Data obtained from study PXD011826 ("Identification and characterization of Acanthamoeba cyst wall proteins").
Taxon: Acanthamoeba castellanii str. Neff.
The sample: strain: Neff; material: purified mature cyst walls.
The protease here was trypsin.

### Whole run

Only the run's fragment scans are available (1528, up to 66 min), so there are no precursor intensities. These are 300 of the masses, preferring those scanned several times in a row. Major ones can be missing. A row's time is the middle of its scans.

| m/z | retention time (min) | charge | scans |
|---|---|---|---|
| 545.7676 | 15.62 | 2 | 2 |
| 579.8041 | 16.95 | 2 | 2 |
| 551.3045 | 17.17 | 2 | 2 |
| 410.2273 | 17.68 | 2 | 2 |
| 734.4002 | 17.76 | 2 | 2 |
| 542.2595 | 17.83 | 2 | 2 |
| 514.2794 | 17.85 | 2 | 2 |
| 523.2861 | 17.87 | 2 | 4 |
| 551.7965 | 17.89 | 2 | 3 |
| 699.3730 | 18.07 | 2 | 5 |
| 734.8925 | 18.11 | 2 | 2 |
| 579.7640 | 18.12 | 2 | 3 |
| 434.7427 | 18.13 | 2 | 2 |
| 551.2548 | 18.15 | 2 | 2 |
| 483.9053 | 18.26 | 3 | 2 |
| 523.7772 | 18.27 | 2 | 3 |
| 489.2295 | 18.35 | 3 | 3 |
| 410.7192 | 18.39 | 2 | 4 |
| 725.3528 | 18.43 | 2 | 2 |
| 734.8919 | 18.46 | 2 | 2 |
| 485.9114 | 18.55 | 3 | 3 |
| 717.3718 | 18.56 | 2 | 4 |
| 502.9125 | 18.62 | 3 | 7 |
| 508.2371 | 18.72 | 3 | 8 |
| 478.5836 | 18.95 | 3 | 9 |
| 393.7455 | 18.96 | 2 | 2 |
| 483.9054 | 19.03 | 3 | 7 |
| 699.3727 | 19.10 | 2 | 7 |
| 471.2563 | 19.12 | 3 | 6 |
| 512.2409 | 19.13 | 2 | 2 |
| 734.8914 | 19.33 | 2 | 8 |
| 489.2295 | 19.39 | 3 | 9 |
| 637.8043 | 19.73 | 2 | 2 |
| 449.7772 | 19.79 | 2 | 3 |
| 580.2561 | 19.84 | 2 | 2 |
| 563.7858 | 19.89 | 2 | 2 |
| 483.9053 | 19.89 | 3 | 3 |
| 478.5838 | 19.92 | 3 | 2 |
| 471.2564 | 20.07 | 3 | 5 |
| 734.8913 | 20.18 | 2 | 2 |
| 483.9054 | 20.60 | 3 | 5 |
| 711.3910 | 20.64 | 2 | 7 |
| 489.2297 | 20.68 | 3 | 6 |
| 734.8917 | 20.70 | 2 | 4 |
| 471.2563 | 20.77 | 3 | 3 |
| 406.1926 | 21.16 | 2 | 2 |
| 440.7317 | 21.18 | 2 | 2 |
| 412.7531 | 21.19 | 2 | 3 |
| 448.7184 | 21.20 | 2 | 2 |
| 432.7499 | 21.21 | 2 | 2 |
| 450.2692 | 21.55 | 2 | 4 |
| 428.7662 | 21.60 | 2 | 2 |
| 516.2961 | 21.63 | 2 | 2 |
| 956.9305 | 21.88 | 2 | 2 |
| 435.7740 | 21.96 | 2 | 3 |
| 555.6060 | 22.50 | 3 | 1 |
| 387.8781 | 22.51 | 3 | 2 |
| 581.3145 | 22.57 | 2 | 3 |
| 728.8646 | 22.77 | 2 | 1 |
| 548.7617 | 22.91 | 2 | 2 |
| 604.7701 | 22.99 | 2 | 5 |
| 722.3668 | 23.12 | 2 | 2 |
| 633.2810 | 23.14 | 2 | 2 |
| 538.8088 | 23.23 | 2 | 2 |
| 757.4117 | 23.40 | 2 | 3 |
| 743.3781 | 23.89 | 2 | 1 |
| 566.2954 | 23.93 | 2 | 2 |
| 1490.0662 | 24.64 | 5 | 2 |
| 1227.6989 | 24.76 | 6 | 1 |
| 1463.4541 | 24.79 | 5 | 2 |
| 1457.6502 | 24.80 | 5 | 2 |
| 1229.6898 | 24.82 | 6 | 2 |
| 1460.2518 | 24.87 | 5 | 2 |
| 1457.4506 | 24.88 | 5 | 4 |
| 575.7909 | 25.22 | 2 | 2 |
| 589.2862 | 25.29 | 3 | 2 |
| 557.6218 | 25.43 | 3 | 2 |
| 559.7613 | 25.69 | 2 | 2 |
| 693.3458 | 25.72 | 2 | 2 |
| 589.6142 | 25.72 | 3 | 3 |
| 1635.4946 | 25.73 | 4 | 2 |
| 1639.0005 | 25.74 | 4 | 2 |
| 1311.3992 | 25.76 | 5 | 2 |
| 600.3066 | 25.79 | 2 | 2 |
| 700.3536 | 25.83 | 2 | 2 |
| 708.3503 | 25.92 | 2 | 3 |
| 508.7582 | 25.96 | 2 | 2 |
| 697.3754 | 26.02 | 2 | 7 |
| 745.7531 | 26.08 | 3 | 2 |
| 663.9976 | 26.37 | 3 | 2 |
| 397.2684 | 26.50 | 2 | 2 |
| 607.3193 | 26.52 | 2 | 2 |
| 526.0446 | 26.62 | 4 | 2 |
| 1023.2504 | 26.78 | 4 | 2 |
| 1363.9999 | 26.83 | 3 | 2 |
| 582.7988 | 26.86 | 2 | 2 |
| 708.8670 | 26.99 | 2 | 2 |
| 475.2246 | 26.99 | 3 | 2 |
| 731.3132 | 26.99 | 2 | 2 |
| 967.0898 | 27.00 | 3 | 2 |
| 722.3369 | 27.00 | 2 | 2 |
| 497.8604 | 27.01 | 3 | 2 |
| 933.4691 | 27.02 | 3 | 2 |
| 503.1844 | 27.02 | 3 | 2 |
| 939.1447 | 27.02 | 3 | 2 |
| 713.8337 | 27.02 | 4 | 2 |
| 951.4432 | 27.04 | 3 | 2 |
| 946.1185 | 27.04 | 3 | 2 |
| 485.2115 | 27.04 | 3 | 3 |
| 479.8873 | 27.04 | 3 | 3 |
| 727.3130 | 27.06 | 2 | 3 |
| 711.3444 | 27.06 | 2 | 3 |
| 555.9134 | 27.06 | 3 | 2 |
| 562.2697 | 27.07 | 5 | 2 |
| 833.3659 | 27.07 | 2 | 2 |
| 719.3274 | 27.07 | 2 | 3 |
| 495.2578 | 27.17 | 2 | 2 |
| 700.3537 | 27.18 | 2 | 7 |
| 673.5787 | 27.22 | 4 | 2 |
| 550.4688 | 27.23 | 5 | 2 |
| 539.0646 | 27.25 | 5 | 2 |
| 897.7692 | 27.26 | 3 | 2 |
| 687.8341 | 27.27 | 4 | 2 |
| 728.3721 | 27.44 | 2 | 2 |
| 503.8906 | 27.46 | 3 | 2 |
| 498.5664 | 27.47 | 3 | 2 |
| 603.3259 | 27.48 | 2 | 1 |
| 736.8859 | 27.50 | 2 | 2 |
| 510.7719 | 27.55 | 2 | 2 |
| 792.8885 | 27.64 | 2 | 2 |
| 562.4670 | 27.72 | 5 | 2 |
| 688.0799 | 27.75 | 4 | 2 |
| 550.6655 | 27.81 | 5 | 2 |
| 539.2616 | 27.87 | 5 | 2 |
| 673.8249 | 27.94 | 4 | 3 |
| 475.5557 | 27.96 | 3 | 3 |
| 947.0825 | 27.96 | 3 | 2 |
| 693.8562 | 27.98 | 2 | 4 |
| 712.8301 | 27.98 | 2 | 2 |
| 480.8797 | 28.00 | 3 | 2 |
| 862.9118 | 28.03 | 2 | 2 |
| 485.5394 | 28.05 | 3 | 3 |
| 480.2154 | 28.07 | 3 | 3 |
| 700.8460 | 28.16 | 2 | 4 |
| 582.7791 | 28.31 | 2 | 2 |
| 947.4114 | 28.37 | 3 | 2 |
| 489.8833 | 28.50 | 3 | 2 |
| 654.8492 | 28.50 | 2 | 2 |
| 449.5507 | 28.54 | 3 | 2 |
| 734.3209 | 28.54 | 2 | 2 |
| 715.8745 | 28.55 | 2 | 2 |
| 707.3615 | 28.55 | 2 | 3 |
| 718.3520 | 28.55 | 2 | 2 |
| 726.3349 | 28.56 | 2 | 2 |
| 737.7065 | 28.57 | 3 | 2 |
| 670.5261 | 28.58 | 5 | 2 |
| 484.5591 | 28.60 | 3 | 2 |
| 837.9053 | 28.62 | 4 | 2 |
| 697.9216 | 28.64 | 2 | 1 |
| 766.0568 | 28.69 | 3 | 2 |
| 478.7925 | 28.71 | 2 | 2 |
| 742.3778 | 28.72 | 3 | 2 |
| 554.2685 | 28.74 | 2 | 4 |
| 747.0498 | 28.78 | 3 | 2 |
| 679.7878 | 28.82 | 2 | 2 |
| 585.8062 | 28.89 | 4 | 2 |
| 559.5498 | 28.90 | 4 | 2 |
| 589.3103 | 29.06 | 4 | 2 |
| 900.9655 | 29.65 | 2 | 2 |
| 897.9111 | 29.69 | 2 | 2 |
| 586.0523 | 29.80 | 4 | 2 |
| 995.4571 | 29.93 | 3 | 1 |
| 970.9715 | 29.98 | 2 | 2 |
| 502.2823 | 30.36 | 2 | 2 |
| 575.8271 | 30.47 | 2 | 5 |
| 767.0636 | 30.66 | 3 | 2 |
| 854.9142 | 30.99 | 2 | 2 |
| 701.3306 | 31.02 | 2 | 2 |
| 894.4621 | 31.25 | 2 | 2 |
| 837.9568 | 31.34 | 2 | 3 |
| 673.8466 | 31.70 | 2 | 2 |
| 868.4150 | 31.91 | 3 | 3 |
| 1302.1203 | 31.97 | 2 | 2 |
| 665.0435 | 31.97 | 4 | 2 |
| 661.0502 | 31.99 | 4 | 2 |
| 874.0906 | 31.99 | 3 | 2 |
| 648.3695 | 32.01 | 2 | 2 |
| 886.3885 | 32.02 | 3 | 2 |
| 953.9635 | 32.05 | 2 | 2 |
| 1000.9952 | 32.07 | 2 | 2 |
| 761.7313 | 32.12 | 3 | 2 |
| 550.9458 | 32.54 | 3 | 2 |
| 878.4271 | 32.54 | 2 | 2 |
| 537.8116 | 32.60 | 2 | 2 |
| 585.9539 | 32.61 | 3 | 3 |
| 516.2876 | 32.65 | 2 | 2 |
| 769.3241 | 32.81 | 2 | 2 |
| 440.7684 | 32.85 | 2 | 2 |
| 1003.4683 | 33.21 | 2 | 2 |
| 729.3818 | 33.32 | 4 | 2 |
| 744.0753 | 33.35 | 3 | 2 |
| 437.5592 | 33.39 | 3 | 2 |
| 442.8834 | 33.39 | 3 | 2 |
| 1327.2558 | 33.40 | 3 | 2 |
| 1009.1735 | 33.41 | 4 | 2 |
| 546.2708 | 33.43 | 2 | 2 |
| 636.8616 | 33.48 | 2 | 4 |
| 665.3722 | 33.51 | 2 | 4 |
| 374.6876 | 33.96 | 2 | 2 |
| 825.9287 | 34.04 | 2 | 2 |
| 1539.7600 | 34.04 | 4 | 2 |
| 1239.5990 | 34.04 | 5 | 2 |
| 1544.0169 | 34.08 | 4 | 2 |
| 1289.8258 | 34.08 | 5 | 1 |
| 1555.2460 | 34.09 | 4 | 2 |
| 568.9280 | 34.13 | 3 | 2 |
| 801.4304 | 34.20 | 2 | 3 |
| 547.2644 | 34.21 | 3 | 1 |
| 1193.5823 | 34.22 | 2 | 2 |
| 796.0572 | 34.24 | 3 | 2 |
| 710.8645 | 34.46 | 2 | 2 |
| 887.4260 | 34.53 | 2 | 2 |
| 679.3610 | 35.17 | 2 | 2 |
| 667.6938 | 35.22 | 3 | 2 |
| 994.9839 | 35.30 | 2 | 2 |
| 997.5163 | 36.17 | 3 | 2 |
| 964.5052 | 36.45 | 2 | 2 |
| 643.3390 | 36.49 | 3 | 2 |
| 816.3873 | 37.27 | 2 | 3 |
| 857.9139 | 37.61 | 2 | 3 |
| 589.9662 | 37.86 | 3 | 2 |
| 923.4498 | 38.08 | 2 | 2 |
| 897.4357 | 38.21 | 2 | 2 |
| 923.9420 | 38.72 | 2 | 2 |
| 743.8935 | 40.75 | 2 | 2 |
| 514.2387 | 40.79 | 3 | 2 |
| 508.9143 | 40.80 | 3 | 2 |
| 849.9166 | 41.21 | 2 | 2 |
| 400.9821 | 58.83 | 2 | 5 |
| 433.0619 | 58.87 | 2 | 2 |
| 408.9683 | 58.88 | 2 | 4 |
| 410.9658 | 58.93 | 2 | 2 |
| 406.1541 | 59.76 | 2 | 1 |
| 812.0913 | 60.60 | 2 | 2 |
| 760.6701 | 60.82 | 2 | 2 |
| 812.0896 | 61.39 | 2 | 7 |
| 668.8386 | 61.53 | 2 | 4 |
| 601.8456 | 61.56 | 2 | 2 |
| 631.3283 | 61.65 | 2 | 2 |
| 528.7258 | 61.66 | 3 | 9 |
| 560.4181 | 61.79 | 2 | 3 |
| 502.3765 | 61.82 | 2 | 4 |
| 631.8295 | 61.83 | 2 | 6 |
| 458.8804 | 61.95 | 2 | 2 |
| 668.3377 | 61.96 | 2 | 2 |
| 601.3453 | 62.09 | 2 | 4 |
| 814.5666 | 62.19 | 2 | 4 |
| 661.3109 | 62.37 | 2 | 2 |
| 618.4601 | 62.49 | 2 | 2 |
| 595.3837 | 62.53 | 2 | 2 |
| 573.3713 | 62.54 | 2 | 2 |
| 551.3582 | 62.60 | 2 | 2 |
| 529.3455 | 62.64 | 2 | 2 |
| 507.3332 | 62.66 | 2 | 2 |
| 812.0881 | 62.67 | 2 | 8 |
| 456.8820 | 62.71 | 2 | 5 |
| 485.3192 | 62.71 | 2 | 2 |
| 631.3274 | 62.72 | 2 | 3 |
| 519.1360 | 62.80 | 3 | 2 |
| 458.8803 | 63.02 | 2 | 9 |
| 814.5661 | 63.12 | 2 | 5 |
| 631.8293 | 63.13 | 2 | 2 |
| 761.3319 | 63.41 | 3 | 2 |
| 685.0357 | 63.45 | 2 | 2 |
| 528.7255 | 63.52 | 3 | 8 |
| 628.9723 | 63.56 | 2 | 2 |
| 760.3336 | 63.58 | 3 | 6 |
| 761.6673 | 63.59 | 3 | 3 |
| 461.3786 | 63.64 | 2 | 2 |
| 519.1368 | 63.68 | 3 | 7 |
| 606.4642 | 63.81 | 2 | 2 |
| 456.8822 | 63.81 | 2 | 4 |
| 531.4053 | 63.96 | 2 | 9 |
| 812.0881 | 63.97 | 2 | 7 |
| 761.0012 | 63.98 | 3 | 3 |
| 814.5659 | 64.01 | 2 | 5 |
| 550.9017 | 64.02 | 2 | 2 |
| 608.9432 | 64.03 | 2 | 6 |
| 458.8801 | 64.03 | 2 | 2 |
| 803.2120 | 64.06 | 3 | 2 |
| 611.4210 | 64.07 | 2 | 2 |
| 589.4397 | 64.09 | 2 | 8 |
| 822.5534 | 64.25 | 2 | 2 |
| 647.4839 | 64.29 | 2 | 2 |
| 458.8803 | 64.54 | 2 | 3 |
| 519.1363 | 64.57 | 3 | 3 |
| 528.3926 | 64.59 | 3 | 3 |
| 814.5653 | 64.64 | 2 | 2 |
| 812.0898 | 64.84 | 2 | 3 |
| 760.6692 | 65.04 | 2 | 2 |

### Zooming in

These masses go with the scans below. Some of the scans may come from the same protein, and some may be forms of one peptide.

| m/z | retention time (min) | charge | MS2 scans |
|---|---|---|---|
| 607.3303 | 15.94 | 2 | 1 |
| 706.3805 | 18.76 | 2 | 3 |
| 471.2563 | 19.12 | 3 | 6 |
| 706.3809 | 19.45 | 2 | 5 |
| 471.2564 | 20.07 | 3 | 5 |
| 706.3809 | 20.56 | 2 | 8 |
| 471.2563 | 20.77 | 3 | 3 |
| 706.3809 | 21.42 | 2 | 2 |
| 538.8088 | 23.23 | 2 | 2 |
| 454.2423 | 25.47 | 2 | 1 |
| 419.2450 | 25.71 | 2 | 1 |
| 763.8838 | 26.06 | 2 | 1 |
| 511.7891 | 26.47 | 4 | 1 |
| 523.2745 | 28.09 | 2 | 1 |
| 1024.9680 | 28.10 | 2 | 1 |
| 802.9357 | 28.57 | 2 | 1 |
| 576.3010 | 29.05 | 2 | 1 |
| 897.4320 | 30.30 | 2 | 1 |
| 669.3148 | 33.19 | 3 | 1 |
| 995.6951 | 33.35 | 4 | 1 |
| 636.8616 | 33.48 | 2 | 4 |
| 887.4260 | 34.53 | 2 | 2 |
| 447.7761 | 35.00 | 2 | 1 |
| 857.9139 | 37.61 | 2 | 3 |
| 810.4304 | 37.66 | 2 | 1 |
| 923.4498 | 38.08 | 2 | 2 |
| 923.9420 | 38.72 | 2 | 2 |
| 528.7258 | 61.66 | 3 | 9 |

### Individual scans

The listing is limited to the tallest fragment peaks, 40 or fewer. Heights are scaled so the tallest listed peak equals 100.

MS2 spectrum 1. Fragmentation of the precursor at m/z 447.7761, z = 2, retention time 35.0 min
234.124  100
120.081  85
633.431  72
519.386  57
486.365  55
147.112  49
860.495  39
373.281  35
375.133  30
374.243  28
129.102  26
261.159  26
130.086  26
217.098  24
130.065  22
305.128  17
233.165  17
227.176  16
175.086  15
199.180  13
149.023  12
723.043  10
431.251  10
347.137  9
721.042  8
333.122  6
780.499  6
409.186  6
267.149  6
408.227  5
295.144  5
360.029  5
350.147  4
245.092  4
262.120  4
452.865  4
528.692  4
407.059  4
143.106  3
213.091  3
Assignments: y1 +K (147.11) | y3 +LI (373.28) | y4 +I (486.37) | y5 +F (633.43) | y6 +F (780.50) | b2 +NF (262.12) | b3 +F (409.19) | y1-H2O (129.10) | y1-NH3 (130.09) | b2-NH3 (245.09) | a2 (234.12) | int(IL-CO) (199.18) | int(IL) (227.18) | int(FI-CO) (233.17) | int(FI) (261.16) | int(FF-CO) (267.15) | int(FF) (295.14) | int(FIL) (374.24) | int(FFI) (408.23) | imm(F) (120.08)
Plausible peptides: {"NFFILIK": "very strong"}

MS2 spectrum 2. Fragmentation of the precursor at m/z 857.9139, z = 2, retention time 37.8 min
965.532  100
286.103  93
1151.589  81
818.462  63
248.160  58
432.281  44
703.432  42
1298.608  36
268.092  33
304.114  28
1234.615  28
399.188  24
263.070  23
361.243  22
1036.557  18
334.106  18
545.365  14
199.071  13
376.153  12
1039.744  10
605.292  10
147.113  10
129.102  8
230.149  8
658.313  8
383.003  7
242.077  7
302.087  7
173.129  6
Assignments: y1 +K (147.11) | y2 +T (248.16) | y3 +I (361.24) | y4 +A (432.28) | y5 +L (545.37) | y7 +SA (703.43) | y8 +D (818.46) | y9 +F (965.53) | y10 +A (1036.56) | y11 +D (1151.59) | b3 +DTS (304.11) | y1-H2O (129.10) | y2-H2O (230.15) | b2-H2O (199.07) | b3-H2O (286.10) | b4-H2O (399.19) | int(M(+15.99)D) (263.07) | int(M(+15.99)DA) (334.11) | int(LM(+15.99)D) (376.15)
Plausible peptides: {"DTSLM(+15.99)DAFDSALAITK": "very strong"}

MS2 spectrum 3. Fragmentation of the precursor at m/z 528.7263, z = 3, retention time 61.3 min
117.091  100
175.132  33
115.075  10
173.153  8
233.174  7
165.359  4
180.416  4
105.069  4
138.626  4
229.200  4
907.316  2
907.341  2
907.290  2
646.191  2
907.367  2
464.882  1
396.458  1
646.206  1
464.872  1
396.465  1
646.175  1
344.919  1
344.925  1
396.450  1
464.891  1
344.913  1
Assignments: none
Plausible peptides: no peptide assigned

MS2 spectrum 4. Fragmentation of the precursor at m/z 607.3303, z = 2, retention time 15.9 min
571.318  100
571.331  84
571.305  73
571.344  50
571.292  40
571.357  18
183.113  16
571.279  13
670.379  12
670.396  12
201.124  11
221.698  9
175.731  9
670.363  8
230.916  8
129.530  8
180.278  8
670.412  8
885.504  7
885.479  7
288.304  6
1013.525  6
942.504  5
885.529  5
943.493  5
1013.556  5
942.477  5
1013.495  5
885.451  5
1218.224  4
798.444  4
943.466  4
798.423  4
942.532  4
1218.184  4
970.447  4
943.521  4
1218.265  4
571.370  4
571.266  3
Assignments: y5 (571.32) | y6 +V (670.40) | y7 +Q (798.44) | y8 +S (885.48) | y9 +G (942.50) | y10 +A (1013.53) | b2 +LS (201.12) | b2-H2O (183.11)
Plausible peptides: {"LSAGSQVPPTTR": "very strong"}

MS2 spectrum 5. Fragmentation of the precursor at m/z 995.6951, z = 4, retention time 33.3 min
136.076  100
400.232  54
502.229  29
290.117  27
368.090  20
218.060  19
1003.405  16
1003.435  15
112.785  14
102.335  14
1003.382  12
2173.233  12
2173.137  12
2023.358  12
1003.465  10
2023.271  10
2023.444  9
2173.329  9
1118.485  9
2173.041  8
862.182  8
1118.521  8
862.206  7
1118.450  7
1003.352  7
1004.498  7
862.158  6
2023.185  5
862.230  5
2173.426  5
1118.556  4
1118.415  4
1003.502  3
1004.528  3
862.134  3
Assignments: y4 (400.23) | y10 (1003.44) | y10++ (502.23) | b2 +GC(+57.02) (218.06) | imm(Y) (136.08)
Plausible peptides: {"GC(+57.02)YPIATNVGVLYADASGC(+57.02)YPNEAGVYNPAGM(+15.99)AC(+57.02)PAGR": "weak"}

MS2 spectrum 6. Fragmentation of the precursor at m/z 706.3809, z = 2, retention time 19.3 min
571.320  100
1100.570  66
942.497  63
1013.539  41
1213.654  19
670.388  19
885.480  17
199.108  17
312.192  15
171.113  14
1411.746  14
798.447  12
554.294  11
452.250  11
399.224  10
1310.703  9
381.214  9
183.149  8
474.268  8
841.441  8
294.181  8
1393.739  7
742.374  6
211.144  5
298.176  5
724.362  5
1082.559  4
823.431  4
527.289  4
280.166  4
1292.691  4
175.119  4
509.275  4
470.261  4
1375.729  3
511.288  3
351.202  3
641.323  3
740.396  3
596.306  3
Compared with scan 4, the neutral mass is about 198.10 Da heavier. The peaks in common include scan 4's y5, y6, y7, y8, y9 and y10. Moved by the same mass: scan 4's b2 to 399.22 (b4 here).
Assignments: y1 +R (175.12) | y4 +PTT (474.27) | y5 +P (571.32) | y6 +V (670.39) | y7 +Q (798.45) | y8 +S (885.48) | y9 +G (942.50) | y10 +A (1013.54) | y11 +S (1100.57) | y12 +L (1213.65) | y13 +P (1310.70) | b2 +TP (199.11) | b3 +L (312.19) | b4 +S (399.22) | b5 +A (470.26) | b8 +GSQ (742.37) | b9 +V (841.44) | y5-NH3 (554.29) | y11-H2O (1082.56) | y13-H2O (1292.69) | b3-H2O (294.18) | b4-H2O (381.21) | b5-H2O (452.25) | b6-H2O (509.28) | b7-H2O (596.31) | b8-H2O (724.36) | b9-H2O (823.43) | a2 (171.11) | precursor (1411.75) | int(PL-CO) (183.15) | int(PL) (211.14) | int(PLS-H2O) (280.17) | int(PLS) (298.18)
Plausible peptides: {"TPLSAGSQVPPTTR": "very strong"}

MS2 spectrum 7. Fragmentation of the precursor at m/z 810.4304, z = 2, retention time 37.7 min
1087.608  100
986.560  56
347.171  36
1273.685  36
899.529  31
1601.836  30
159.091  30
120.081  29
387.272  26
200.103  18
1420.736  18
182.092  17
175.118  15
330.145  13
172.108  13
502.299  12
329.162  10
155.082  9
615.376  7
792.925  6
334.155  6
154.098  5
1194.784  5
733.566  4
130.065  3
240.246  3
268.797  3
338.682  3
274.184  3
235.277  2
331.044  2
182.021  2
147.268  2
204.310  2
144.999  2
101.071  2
Assignments: y1 +R (175.12) | y2 +V (274.18) | y3 +L (387.27) | y4 +D (502.30) | y5 +I (615.38) | y8 +GNL (899.53) | y9 +S (986.56) | y10 +T (1087.61) | y11 +W (1273.69) | b2 +QA (200.10) | b3 +F (347.17) | b2-H2O (182.09) | b3-H2O (329.16) | b3-NH3 (330.15) | a1 (101.07) | a2 (172.11) | int(FW) (334.16) | imm(F) (120.08) | imm(W) (159.09)
Plausible peptides: {"QAFWTSGNLIDLVR": "very strong"}

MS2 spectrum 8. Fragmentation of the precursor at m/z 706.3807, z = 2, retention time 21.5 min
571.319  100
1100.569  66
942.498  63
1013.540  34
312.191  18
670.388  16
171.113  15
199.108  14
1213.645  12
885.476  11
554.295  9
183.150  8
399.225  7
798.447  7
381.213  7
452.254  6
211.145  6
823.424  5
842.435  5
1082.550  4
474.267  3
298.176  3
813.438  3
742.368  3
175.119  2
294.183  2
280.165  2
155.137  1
The same precursor as scan 6, but 2 min later. The peaks in common include scan 6's y5, y6, y7, y8, y9, y10, y11 and y12.
Assignments: y1 +R (175.12) | y4 +PTT (474.27) | y5 +P (571.32) | y6 +V (670.39) | y7 +Q (798.45) | y8 +S (885.48) | y9 +G (942.50) | y10 +A (1013.54) | y11 +S (1100.57) | y12 +L (1213.65) | b2 +TP (199.11) | b3 +L (312.19) | b4 +S (399.23) | b8 (742.37) | y5-NH3 (554.30) | y11-H2O (1082.55) | b3-H2O (294.18) | b4-H2O (381.21) | b5-H2O (452.25) | b9-H2O (823.42) | a2 (171.11) | int(PL-CO) (183.15) | int(PL) (211.15) | int(PLS-H2O) (280.17) | int(PLS) (298.18)
Plausible peptides: {"TPLSAGSQVPPTTR": "very strong"}

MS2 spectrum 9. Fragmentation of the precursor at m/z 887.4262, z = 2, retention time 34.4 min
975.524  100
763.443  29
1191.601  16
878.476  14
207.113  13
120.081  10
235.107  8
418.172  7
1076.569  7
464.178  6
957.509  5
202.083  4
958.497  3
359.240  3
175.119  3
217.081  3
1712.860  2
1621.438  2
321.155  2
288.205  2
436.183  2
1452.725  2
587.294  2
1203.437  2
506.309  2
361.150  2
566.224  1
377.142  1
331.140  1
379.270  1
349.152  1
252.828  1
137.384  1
Assignments: y1 +R (175.12) | y2 +I (288.21) | y3 +A (359.24) | y4 +F (506.31) | y7 +GSL (763.44) | y8 +N(+0.98) (878.48) | y9 +P (975.52) | y10 +T (1076.57) | y11 +D (1191.60) | y14 +GGF (1452.73) | b2 +SF (235.11) | b5 +SGG (436.18) | y9-H2O (957.51) | y9-NH3 (958.50) | y11-H2O++ (587.29) | b4-H2O (361.15) | b5-H2O (418.17) | a2 (207.11) | int(SGG) (202.08) | int(DT) (217.08) | int(FSGG) (349.15) | imm(F) (120.08)
Plausible peptides: {"SFSGGFDTPN(+0.98)GSLFAIR": "very strong"}

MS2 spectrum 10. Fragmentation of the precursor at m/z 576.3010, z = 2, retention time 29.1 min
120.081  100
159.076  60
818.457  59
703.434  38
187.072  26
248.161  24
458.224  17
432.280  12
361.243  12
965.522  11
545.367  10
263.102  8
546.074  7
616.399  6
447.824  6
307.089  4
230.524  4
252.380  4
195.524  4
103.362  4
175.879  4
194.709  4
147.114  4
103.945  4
Compared with scan 2, this peptide measures about 563.23 Da lighter. Shared peaks include scan 2's y1, y2, y3, y4, y5, y7, y8 and y9.
Assignments: y1 +K (147.11) | y2 +T (248.16) | y3 +I (361.24) | y4 +A (432.28) | y5 +L (545.37) | y6 +A (616.40) | y7 +S (703.43) | y8 +D (818.46) | y9 +F (965.52) | b2 +DA (187.07) | a2 (159.08) | int(FD) (263.10) | imm(F) (120.08)
Plausible peptides: {"DAFDSALAITK": "very strong"}

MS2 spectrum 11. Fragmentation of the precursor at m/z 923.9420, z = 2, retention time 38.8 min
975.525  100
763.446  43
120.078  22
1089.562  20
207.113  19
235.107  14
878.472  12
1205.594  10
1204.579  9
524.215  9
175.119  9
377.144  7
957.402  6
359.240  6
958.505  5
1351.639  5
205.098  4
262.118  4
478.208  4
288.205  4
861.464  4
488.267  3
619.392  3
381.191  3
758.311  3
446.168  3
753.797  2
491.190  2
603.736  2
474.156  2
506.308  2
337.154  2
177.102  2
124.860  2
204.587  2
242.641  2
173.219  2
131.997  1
Assignments: y1 +R (175.12) | y2 +I (288.21) | y3 +A (359.24) | y4 +F (506.31) | y5 +L (619.39) | y7 +GS (763.45) | y8 +N(+0.98) (878.47) | y9 +P (975.53) | y9++ (488.27) | y10 +N (1089.56) | b2 +SF (235.11) | b7 (758.31) | y9-NH3 (958.51) | b5-H2O (478.21) | a2 (207.11) | int(FG-CO) (177.10) | int(FG) (205.10) | int(FGG) (262.12) | int(FDN) (377.14)
Plausible peptides: {"SFFGGFDNPN(+0.98)GSLFAIR": "very strong"}

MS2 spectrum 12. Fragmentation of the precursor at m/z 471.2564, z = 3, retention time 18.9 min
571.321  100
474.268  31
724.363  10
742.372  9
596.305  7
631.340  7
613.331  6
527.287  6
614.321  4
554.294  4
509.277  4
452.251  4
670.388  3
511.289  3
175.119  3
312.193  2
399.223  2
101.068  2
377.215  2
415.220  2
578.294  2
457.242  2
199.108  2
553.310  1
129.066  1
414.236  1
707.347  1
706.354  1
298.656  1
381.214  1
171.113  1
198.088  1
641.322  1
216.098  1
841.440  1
The same neutral mass as scan 6, at another charge and at about the same time. Shared peaks include scan 6's b3, b4, b8, b9, y1, y4, y5 and y6.
Assignments: y1 +R (175.12) | y3 +TT (377.22) | y4 +P (474.27) | y5 +P (571.32) | y6 +V (670.39) | b2 +TP (199.11) | b3 +L (312.19) | b4 +S (399.22) | b6 +AG (527.29) | b7 +S (614.32) | b8 +Q (742.37) | b9 +V (841.44) | y4-NH3 (457.24) | y5-H2O (553.31) | y5-NH3 (554.29) | b4-H2O (381.21) | b5-H2O (452.25) | b6-H2O (509.28) | b7-H2O (596.31) | b8-H2O (724.36) | a2 (171.11) | int(AG) (129.07) | int(SQ-H2O) (198.09) | int(SQ) (216.10)
Plausible peptides: {"TPLSAGSQVPPTTR": "very strong"}

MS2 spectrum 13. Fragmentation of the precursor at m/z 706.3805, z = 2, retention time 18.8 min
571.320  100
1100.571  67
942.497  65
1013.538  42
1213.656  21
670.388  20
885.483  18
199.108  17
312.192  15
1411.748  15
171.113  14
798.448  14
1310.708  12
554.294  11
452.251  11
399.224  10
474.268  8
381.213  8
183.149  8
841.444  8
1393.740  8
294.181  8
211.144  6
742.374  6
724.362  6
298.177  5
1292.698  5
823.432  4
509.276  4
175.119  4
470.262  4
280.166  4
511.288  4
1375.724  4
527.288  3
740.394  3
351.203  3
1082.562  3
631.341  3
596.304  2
The same precursor as scan 8, but 3 min earlier. Recurring here: scan 8's y5, y6, y7, y8, y9, y10, y11 and y12.
Assignments: y1 +R (175.12) | y4 +PTT (474.27) | y5 +P (571.32) | y6 +V (670.39) | y7 +Q (798.45) | y8 +S (885.48) | y9 +G (942.50) | y10 +A (1013.54) | y11 +S (1100.57) | y12 +L (1213.66) | y13 +P (1310.71) | b2 +TP (199.11) | b3 +L (312.19) | b4 +S (399.22) | b5 +A (470.26) | b6 +G (527.29) | b8 +SQ (742.37) | b9 +V (841.44) | y5-NH3 (554.29) | y11-H2O (1082.56) | y13-H2O (1292.70) | b3-H2O (294.18) | b4-H2O (381.21) | b5-H2O (452.25) | b6-H2O (509.28) | b7-H2O (596.30) | b8-H2O (724.36) | b9-H2O (823.43) | a2 (171.11) | precursor (1411.75) | int(PL-CO) (183.15) | int(PL) (211.14) | int(PLS-H2O) (280.17) | int(PLS) (298.18)
Plausible peptides: {"TPLSAGSQVPPTTR": "very strong"}

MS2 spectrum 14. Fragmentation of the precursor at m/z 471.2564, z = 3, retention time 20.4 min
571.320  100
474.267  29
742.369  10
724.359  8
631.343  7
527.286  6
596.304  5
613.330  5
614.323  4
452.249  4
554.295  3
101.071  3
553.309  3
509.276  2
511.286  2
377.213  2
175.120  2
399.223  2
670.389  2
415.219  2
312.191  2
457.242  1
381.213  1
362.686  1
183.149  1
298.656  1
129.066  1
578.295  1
The same precursor as scan 12, but 2 min later. Recurring here: that scan's b6, b7, b8, y1, y3, y4, y5 and y6.
Assignments: y1 +R (175.12) | y3 +TT (377.21) | y4 +P (474.27) | y5 +P (571.32) | y6 +V (670.39) | b3 +TPL (312.19) | b4 +S (399.22) | b6 +AG (527.29) | b7 +S (614.32) | b8 +Q (742.37) | y4-NH3 (457.24) | y5-H2O (553.31) | y5-NH3 (554.30) | b4-H2O (381.21) | b5-H2O (452.25) | b6-H2O (509.28) | b7-H2O (596.30) | b8-H2O (724.36) | int(AG) (129.07) | imm(Q) (101.07)
Plausible peptides: {"TPLSAGSQVPPTTR": "very strong"}

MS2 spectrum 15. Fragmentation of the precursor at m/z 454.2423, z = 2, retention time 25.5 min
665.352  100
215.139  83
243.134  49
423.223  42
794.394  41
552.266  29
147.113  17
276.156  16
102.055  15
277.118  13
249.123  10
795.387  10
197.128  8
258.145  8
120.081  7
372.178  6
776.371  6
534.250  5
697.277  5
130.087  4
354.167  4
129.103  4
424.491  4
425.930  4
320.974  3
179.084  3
Assignments: y1 +K (147.11) | y2 +E (276.16) | y3 +F (423.22) | y4 +E (552.27) | y5 +I (665.35) | y6 +E (794.39) | b2 +LE (243.13) | y1-H2O (129.10) | y1-NH3 (130.09) | y2-H2O (258.15) | y4-H2O (534.25) | a2 (215.14) | int(EF-CO) (249.12) | int(EF) (277.12) | int(EIE-H2O) (354.17) | int(EIE) (372.18) | imm(E) (102.06) | imm(F) (120.08)
Plausible peptides: {"LEIEFEK": "very strong"}

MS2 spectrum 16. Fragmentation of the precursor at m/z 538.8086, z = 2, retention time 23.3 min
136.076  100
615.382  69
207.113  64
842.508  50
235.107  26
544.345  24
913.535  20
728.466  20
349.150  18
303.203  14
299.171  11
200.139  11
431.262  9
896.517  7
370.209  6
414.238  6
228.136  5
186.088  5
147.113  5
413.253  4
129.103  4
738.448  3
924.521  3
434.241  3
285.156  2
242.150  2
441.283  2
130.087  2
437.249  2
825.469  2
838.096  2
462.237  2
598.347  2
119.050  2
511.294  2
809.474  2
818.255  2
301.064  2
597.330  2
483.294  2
Assignments: y1 +K (147.11) | y3 +GV (303.20) | y4 +Q (431.26) | y5 +L (544.35) | y6 +A (615.38) | y7 +I (728.47) | y8 +N (842.51) | b2 +YA (235.11) | b3 +N (349.15) | b4 +I (462.24) | y1-H2O (129.10) | y1-NH3 (130.09) | y4-H2O (413.25) | y4-NH3 (414.24) | y9-NH3 (896.52) | a2 (207.11) | a4 (434.24) | int(AN) (186.09) | int(NI-CO) (200.14) | int(NI) (228.14) | int(LQ) (242.15) | int(QGV) (285.16) | int(ANI) (299.17) | int(ANIA) (370.21) | imm(Y) (136.08)
Plausible peptides: {"YANIALQGVK": "very strong"}

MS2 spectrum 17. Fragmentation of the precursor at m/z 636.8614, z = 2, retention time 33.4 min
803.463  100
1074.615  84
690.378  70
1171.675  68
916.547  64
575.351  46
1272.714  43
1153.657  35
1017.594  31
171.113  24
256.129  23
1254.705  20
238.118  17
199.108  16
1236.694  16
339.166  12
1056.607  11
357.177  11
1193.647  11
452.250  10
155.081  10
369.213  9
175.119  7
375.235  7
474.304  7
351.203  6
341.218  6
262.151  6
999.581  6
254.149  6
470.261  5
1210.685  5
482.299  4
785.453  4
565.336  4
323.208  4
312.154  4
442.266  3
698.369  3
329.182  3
Assignments: y1 +R (175.12) | y2 +S (262.15) | y3 +L (375.24) | y4 +V (474.30) | y5 +T (575.35) | y6 +D (690.38) | y7 +L (803.46) | y8 +L (916.55) | y9 +T (1017.59) | y10 +G (1074.62) | y11 +P (1171.68) | b2 +TP (199.11) | b3 +G (256.13) | b4 +T (357.18) | b5 +L (470.26) | b7 +LD (698.37) | y7-H2O (785.45) | y9-H2O (999.58) | y10-H2O (1056.61) | y11-H2O (1153.66) | b3-H2O (238.12) | b4-H2O (339.17) | b5-H2O (452.25) | b6-H2O (565.34) | a2 (171.11) | a4 (329.18) | a5 (442.27) | precursor (1272.71) | int(PG) (155.08) | int(PGTL) (369.21) | int(PGTLL) (482.30)
Plausible peptides: {"TPGTLLDTVLSR": "very strong"}

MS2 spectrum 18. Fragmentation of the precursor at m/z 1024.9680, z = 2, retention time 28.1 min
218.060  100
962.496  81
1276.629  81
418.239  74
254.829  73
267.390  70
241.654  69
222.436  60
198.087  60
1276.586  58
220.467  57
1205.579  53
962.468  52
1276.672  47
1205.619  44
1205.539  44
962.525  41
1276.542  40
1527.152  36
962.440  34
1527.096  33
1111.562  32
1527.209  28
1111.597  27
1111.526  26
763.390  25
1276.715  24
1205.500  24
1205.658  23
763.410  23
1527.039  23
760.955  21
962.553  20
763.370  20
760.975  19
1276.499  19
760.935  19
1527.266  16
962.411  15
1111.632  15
Assignments: y4 (418.24) | y9 (962.50) | y11 +GW (1205.58) | y12 +A (1276.63) | b2 +GC(+57.02) (218.06)
Plausible peptides: {"GC(+57.02)ANPLC(+57.02)AGWSSEQIAATR": "strong"}

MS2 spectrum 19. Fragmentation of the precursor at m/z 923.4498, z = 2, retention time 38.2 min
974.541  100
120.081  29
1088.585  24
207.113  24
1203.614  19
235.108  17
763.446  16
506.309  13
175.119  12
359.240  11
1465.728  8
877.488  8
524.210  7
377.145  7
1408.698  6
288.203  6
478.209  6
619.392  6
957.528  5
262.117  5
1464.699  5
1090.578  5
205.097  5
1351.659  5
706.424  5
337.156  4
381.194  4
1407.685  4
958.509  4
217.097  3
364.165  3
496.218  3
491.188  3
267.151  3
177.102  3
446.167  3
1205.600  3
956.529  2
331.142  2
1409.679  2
Relative to scan 11, this peptide measures about 0.98 Da lighter. The peaks in common include that scan's b2, y1, y2, y3, y4, y5 and y7. Moved by the same mass: scan 11's y8 to 877.49, y9 to 974.54, y10 to 1088.59.
Assignments: y1 +R (175.12) | y2 +I (288.20) | y3 +A (359.24) | y4 +F (506.31) | y5 +L (619.39) | y6 +S (706.42) | y7 +G (763.45) | y8 +N (877.49) | y9 +P (974.54) | y10 +N (1088.59) | y11 +D (1203.61) | b2 +SF (235.11) | b5 +FGG (496.22) | y9-H2O (956.53) | b2-H2O (217.10) | b3-H2O (364.17) | b5-H2O (478.21) | a2 (207.11) | int(FG-CO) (177.10) | int(FG) (205.10) | int(FGG) (262.12) | int(FDN) (377.15) | imm(F) (120.08)
Plausible peptides: {"SFFGGFDNPNGSLFAIR": "very strong"}

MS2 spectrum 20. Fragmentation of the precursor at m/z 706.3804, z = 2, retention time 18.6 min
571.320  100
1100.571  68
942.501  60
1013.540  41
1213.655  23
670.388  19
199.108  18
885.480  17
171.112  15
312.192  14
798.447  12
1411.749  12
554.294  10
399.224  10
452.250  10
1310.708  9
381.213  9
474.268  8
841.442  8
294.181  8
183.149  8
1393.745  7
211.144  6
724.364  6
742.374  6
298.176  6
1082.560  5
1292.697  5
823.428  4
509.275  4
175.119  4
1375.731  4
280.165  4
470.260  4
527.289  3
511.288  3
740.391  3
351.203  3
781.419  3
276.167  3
Same precursor as scan 13 and at about the same time. Recurring here: that scan's y6, y7, y8, y9, y10, y11, y12 and y13.
Assignments: y1 +R (175.12) | y2 +T (276.17) | y4 +PT (474.27) | y5 +P (571.32) | y6 +V (670.39) | y7 +Q (798.45) | y8 +S (885.48) | y9 +G (942.50) | y10 +A (1013.54) | y11 +S (1100.57) | y12 +L (1213.66) | y13 +P (1310.71) | b2 +TP (199.11) | b3 +L (312.19) | b4 +S (399.22) | b5 +A (470.26) | b8 +GSQ (742.37) | b9 +V (841.44) | y5-NH3 (554.29) | y7-NH3 (781.42) | y11-H2O (1082.56) | y13-H2O (1292.70) | b3-H2O (294.18) | b4-H2O (381.21) | b5-H2O (452.25) | b6-H2O (509.28) | b8-H2O (724.36) | b9-H2O (823.43) | a2 (171.11) | precursor (1411.75) | int(PL-CO) (183.15) | int(PL) (211.14) | int(PLS-H2O) (280.17) | int(PLS) (298.18)
Plausible peptides: {"TPLSAGSQVPPTTR": "very strong"}

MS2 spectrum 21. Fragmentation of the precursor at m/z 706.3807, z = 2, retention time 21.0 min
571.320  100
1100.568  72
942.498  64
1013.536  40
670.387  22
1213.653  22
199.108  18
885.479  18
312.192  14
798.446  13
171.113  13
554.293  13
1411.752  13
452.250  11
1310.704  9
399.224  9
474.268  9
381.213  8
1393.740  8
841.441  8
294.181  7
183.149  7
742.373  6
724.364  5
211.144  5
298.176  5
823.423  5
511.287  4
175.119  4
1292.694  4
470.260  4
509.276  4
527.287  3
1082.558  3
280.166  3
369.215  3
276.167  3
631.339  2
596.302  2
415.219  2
The same precursor as scan 8. The peaks in common include that scan's y5, y6, y7, y8, y9, y10, y11 and y12.
Assignments: y1 +R (175.12) | y2 +T (276.17) | y4 +PT (474.27) | y5 +P (571.32) | y6 +V (670.39) | y7 +Q (798.45) | y8 +S (885.48) | y9 +G (942.50) | y10 +A (1013.54) | y11 +S (1100.57) | y12 +L (1213.65) | y13 +P (1310.70) | b2 +TP (199.11) | b3 +L (312.19) | b4 +S (399.22) | b5 +A (470.26) | b6 +G (527.29) | b8 +SQ (742.37) | b9 +V (841.44) | y5-NH3 (554.29) | y11-H2O (1082.56) | y13-H2O (1292.69) | b3-H2O (294.18) | b4-H2O (381.21) | b5-H2O (452.25) | b6-H2O (509.28) | b7-H2O (596.30) | b8-H2O (724.36) | b9-H2O (823.42) | a2 (171.11) | precursor (1411.75) | int(PL-CO) (183.15) | int(PL) (211.14) | int(PLS-H2O) (280.17) | int(PLS) (298.18) | int(PLSA) (369.22)
Plausible peptides: {"TPLSAGSQVPPTTR": "very strong"}

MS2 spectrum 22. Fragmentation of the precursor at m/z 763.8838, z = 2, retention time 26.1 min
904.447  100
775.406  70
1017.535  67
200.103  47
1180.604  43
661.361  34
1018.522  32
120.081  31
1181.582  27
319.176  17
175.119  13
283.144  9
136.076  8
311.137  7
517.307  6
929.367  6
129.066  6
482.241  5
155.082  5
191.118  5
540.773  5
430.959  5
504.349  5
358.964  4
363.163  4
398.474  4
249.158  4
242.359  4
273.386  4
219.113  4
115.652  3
Assignments: y1 +R (175.12) | y5 (517.31) | y7 +GS (661.36) | y8 +N (775.41) | y9 +E (904.45) | y10 +L (1017.54) | y11 +Y (1180.60) | b2 +GA (129.07) | b3 +A (200.10) | int(AF-CO) (191.12) | int(AF) (219.11) | int(FY-CO) (283.14) | int(FY) (311.14) | imm(F) (120.08) | imm(Y) (136.08)
Plausible peptides: {"GAAFYLENGSGTIAR": "very strong"}

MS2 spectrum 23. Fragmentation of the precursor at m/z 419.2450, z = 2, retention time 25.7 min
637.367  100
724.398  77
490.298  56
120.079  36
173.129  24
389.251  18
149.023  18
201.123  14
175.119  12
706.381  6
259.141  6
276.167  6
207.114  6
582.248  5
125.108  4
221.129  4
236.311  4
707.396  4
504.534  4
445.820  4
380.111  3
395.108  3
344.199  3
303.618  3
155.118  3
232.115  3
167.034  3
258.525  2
Assignments: y1 +R (175.12) | y2 +T (276.17) | y3 +I (389.25) | y4 +T (490.30) | y5 +F (637.37) | y6 +S (724.40) | b2 +LS (201.12) | y2-NH3 (259.14) | y6-H2O (706.38) | a2 (173.13) | imm(F) (120.08)
Plausible peptides: {"LSFTITR": "very strong"}

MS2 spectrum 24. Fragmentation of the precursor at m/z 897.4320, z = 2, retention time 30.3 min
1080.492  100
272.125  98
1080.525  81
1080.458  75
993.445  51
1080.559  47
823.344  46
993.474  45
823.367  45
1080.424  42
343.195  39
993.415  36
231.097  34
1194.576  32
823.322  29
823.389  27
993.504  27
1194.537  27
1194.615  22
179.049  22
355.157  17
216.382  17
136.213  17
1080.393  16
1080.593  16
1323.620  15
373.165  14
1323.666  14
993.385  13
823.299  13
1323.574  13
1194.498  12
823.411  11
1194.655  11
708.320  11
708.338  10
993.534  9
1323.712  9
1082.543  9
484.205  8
Assignments: y6 (708.34) | y7 +D (823.37) | y9 +GI (993.47) | b3 +VGD (272.13)
Plausible peptides: {"VGDVTELSGIDFEEAGR": "strong"}

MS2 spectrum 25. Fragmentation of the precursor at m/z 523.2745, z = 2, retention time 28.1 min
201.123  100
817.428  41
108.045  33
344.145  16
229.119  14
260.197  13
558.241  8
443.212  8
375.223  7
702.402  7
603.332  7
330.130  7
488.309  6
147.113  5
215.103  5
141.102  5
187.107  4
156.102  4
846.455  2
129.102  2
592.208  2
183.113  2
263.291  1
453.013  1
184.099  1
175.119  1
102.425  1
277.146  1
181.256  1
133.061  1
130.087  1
Assignments: y1 +K (147.11) | y2 +I (260.20) | y3 +D (375.22) | y4 +I (488.31) | y5 +D (603.33) | y6 +V (702.40) | y7 +D (817.43) | b2 +DI (229.12) | b3 +D (344.15) | b4 +V (443.21) | b5 +D (558.24) | y1-H2O (129.10) | y1-NH3 (130.09) | a2 (201.12) | int(DV-CO) (187.11) | int(DV) (215.10) | int(DVD) (330.13)
Plausible peptides: {"DIDVDIDIK": "very strong"}

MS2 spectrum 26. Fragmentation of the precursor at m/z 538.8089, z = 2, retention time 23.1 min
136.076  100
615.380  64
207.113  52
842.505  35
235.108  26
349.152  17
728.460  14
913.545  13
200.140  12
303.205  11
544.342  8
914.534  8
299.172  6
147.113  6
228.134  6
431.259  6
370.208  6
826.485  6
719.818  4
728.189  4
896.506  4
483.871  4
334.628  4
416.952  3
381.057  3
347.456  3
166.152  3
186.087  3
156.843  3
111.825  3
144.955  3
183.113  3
Same precursor as scan 16 and at about the same time. The peaks in common include that scan's b3, y1, y3, y4, y5, y6, y7 and y8.
Assignments: y1 +K (147.11) | y3 +GV (303.21) | y4 +Q (431.26) | y5 +L (544.34) | y6 +A (615.38) | y7 +I (728.46) | y8 +N (842.51) | y9 +A (913.55) | b2 +YA (235.11) | b3 +N (349.15) | y9-NH3 (896.51) | a2 (207.11) | int(AN) (186.09) | int(NI-CO) (200.14) | int(NI) (228.13) | int(ANI) (299.17) | int(ANIA) (370.21) | imm(Y) (136.08)
Plausible peptides: {"YANIALQGVK": "very strong"}

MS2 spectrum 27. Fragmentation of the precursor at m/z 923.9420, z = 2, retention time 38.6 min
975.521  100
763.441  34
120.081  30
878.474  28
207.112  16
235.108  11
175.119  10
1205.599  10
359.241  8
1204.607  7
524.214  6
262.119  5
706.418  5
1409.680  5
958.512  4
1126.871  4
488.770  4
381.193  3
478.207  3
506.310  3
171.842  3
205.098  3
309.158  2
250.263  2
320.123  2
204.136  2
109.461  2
Same precursor as scan 11 and at about the same time. Recurring here: scan 11's b2, y1, y3, y4, y7, y8 and y9.
Assignments: y1 +R (175.12) | y3 +AI (359.24) | y4 +F (506.31) | y6 +SL (706.42) | y7 +G (763.44) | y8 +N(+0.98) (878.47) | y9 +P (975.52) | y11 +DN (1204.61) | b2 +SF (235.11) | b5-H2O (478.21) | a2 (207.11) | int(FG) (205.10) | int(FGG) (262.12) | int(GFD) (320.12) | imm(F) (120.08)
Plausible peptides: {"SFFGGFDNPN(+0.98)GSLFAIR": "very strong"}

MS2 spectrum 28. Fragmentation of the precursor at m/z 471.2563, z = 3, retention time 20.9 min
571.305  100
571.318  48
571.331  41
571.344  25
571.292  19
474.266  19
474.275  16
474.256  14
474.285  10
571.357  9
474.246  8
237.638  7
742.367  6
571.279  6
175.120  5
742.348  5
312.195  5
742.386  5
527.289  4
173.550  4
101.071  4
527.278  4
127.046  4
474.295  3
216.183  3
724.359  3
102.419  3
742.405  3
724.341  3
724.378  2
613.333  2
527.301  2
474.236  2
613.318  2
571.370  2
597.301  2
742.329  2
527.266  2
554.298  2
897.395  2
The same neutral mass as scan 6, at another charge, but 2 min later. Recurring here: scan 6's b3, b8, y1, y4 and y5.
Assignments: y1 +R (175.12) | y4 +PTT (474.27) | y4++ (237.64) | y5 +P (571.32) | b3 +TPL (312.20) | b6 +SAG (527.28) | b8 +SQ (742.37) | y5-NH3 (554.30) | b8-H2O (724.36) | imm(Q) (101.07)
Plausible peptides: {"TPLSAGSQVPPTTR": "strong"}

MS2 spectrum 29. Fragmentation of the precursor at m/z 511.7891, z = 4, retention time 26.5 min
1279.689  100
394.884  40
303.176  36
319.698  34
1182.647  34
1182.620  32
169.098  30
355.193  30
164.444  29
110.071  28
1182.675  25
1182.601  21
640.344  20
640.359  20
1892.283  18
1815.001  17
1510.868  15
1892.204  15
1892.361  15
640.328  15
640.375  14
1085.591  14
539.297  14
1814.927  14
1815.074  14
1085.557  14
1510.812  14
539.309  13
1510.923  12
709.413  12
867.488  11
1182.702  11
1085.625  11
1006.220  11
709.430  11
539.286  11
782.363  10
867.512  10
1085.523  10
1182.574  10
Assignments: y2 +QR (303.18) | y4 +HV (539.31) | y6 +AV (709.41) | y8 +SA (867.49) | y10 +AF (1085.59) | y11 +P (1182.65) | y11+++ (394.88) | y12 +P (1279.69) | y12++ (640.34) | imm(H) (110.07)
Plausible peptides: {"VPEKPTLPPAFSAAVHVQR": "strong"}

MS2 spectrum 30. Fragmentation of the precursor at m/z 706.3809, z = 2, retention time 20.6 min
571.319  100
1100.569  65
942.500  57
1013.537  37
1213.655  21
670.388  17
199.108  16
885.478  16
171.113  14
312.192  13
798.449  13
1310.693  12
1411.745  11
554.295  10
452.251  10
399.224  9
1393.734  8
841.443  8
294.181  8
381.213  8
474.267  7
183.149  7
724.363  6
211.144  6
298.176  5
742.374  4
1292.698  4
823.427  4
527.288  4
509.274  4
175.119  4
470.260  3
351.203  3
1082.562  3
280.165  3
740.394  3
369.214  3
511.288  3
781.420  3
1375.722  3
The same precursor as scan 6. Shared peaks include scan 6's y5, y6, y7, y8, y9, y10, y11 and y12.
Assignments: y1 +R (175.12) | y4 +PTT (474.27) | y5 +P (571.32) | y6 +V (670.39) | y7 +Q (798.45) | y8 +S (885.48) | y9 +G (942.50) | y10 +A (1013.54) | y11 +S (1100.57) | y12 +L (1213.66) | b2 +TP (199.11) | b3 +L (312.19) | b4 +S (399.22) | b5 +A (470.26) | b6 +G (527.29) | b8 +SQ (742.37) | b9 +V (841.44) | y5-NH3 (554.30) | y7-NH3 (781.42) | y11-H2O (1082.56) | y13-H2O (1292.70) | b3-H2O (294.18) | b4-H2O (381.21) | b5-H2O (452.25) | b6-H2O (509.27) | b8-H2O (724.36) | b9-H2O (823.43) | a2 (171.11) | precursor (1411.75) | int(PL-CO) (183.15) | int(PL) (211.14) | int(PLS-H2O) (280.17) | int(PLS) (298.18) | int(PLSA) (369.21)
Plausible peptides: {"TPLSAGSQVPPTTR": "very strong"}

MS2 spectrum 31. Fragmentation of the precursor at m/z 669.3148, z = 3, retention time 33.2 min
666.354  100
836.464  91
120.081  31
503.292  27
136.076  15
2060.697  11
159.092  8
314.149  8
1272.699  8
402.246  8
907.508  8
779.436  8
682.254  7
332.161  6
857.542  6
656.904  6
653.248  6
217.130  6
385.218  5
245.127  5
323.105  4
Assignments: y3 +NIR (402.25) | y4 +T (503.29) | y5 +Y (666.35) | y6 +I (779.44) | y7 +G (836.46) | y8 +A (907.51) | y3-NH3 (385.22) | int(PF) (245.13) | int(SPF-H2O) (314.15) | int(SPF) (332.16) | imm(F) (120.08) | imm(Y) (136.08) | imm(W) (159.09)
Plausible peptides: {"WEDYSPFSSAGIYTNIR": "strong"}

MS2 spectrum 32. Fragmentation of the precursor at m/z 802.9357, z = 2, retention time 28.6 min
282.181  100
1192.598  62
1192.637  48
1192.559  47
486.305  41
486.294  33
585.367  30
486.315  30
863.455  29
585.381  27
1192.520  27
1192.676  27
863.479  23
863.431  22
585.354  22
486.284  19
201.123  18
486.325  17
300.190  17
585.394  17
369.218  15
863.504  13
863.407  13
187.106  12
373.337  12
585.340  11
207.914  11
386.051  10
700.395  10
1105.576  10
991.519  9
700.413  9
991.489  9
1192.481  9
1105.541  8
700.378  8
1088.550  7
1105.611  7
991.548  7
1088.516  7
Assignments: y4 (486.31) | y5 +V (585.37) | y6 +D (700.40) | y7 +Y (863.46) | y8 +Q (991.52) | y9 +N (1105.58) | y10 +S (1192.60) | b2 +VS (187.11) | b3 +I (300.19) | y9-NH3 (1088.55) | b3-H2O (282.18)
Plausible peptides: {"VSIISNQYDVPLTR": "very strong"}

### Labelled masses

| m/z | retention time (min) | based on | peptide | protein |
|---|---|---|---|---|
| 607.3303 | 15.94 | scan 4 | LSAGSQVPPTTR | Carbohydrate binding domain cbm49 protein (L8GK98) |
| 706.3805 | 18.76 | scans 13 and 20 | TPLSAGSQVPPTTR | Carbohydrate binding domain cbm49 protein (L8GK98) |
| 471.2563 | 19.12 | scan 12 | TPLSAGSQVPPTTR | Carbohydrate binding domain cbm49 protein (L8GK98) |
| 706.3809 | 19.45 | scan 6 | TPLSAGSQVPPTTR | Carbohydrate binding domain cbm49 protein (L8GK98) |
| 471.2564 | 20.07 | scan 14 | TPLSAGSQVPPTTR | Carbohydrate binding domain cbm49 protein (L8GK98) |
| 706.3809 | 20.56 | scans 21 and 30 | TPLSAGSQVPPTTR | Carbohydrate binding domain cbm49 protein (L8GK98) |
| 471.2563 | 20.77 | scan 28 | TPLSAGSQVPPTTR | Carbohydrate binding domain cbm49 protein (L8GK98) |
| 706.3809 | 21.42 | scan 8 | TPLSAGSQVPPTTR | Carbohydrate binding domain cbm49 protein (L8GK98) |
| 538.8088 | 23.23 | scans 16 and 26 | YANIALQGVK | Polymorphic outer membrane protein (L8HCK8) |
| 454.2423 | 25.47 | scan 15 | LEIEFEK | Uncharacterized protein (L8HHM4) |
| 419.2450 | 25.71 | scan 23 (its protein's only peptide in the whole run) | LSFTITR | Uncharacterized protein (L8GRX4) (rests on one peptide) |
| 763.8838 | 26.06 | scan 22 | GAAFYLENGSGTIAR | Polymorphic outer membrane protein (L8HCK8) |
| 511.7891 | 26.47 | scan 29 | VPEKPTLPPAFSAAVHVQR | Lipoprotein (L8HB74) |
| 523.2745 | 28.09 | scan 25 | DIDVDIDIK | Uncharacterized protein (L8HHM4) |
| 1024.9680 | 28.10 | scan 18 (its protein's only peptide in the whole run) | GC(+57.02)ANPLC(+57.02)AGWSSEQIAATR | N-acetylglucosaminylphosphatidylinositol deacetylase (L8GPC9) (rests on one peptide) |
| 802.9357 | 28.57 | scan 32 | VSIISNQYDVPLTR | Uncharacterized protein (L8GMG8) |
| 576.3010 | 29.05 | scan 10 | DAFDSALAITK | Uncharacterized protein (L8GMG8) |
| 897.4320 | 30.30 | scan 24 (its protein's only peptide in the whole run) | VGDVTELSGIDFEEAGR | Choice-of-anchor A domain-containing protein (L8H3L4) (rests on one peptide) |
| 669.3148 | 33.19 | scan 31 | WEDYSPFSSAGIYTNIR | Kazaltype serine protease inhibitor domain containing protein (L8HLQ2) |
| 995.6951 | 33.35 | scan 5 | GC(+57.02)YPIATNVGVLYADASGC(+57.02)YPNEAGVYNPAGM(+15.99)AC(+57.02)PAGR (uncertain) | Uncharacterized protein (L8H0E7), if the peptide is right |
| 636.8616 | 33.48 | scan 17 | TPGTLLDTVLSR | Uncharacterized protein (L8GMG8) |
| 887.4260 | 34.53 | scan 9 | SFSGGFDTPN(+0.98)GSLFAIR | a variant or close relative of Uncharacterized protein (L8GMG8) |
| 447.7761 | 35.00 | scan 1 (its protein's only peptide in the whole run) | NFFILIK | Uncharacterized protein (L8H2Q6) (rests on one peptide) |
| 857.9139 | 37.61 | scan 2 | DTSLM(+15.99)DAFDSALAITK | Uncharacterized protein (L8GMG8) |
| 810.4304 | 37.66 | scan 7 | QAFWTSGNLIDLVR | Kazaltype serine protease inhibitor domain containing protein (L8HLQ2) |
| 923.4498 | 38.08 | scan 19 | SFFGGFDNPNGSLFAIR | Uncharacterized protein (L8GMG8) |
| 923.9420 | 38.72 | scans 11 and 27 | SFFGGFDNPN(+0.98)GSLFAIR | Uncharacterized protein (L8GMG8) |
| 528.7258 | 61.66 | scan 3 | unknown | - |

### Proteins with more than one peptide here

- Scans 2, 9, 10, 11, 17, 19, 27 and 32: 6 peptides of Uncharacterized protein (ACA1_131600, L8GMG8) or of its close relatives.
- Scans 4, 6, 8, 12, 13, 14, 20, 21, 28 and 30: 2 peptides of Carbohydrate binding domain cbm49 protein (ACA1_245650, L8GK98). These scans cover residues 265-278 of its 431 residues.
- Scans 7 and 31: 2 peptides of Kazaltype serine protease inhibitor domain containing protein (ACA1_291590, L8HLQ2). These scans cover residues 151-167 and 244-257 of its 285 residues.
- Scans 15 and 25: 2 peptides of Uncharacterized protein (ACA1_376780, L8HHM4). These scans cover residues 64-72 and 74-80 of its 91 residues.
- Scans 16, 22 and 26: 2 peptides of Polymorphic outer membrane protein (ACA1_068630, L8HCK8). These scans cover residues 141-150 and 159-173 of its 242 residues.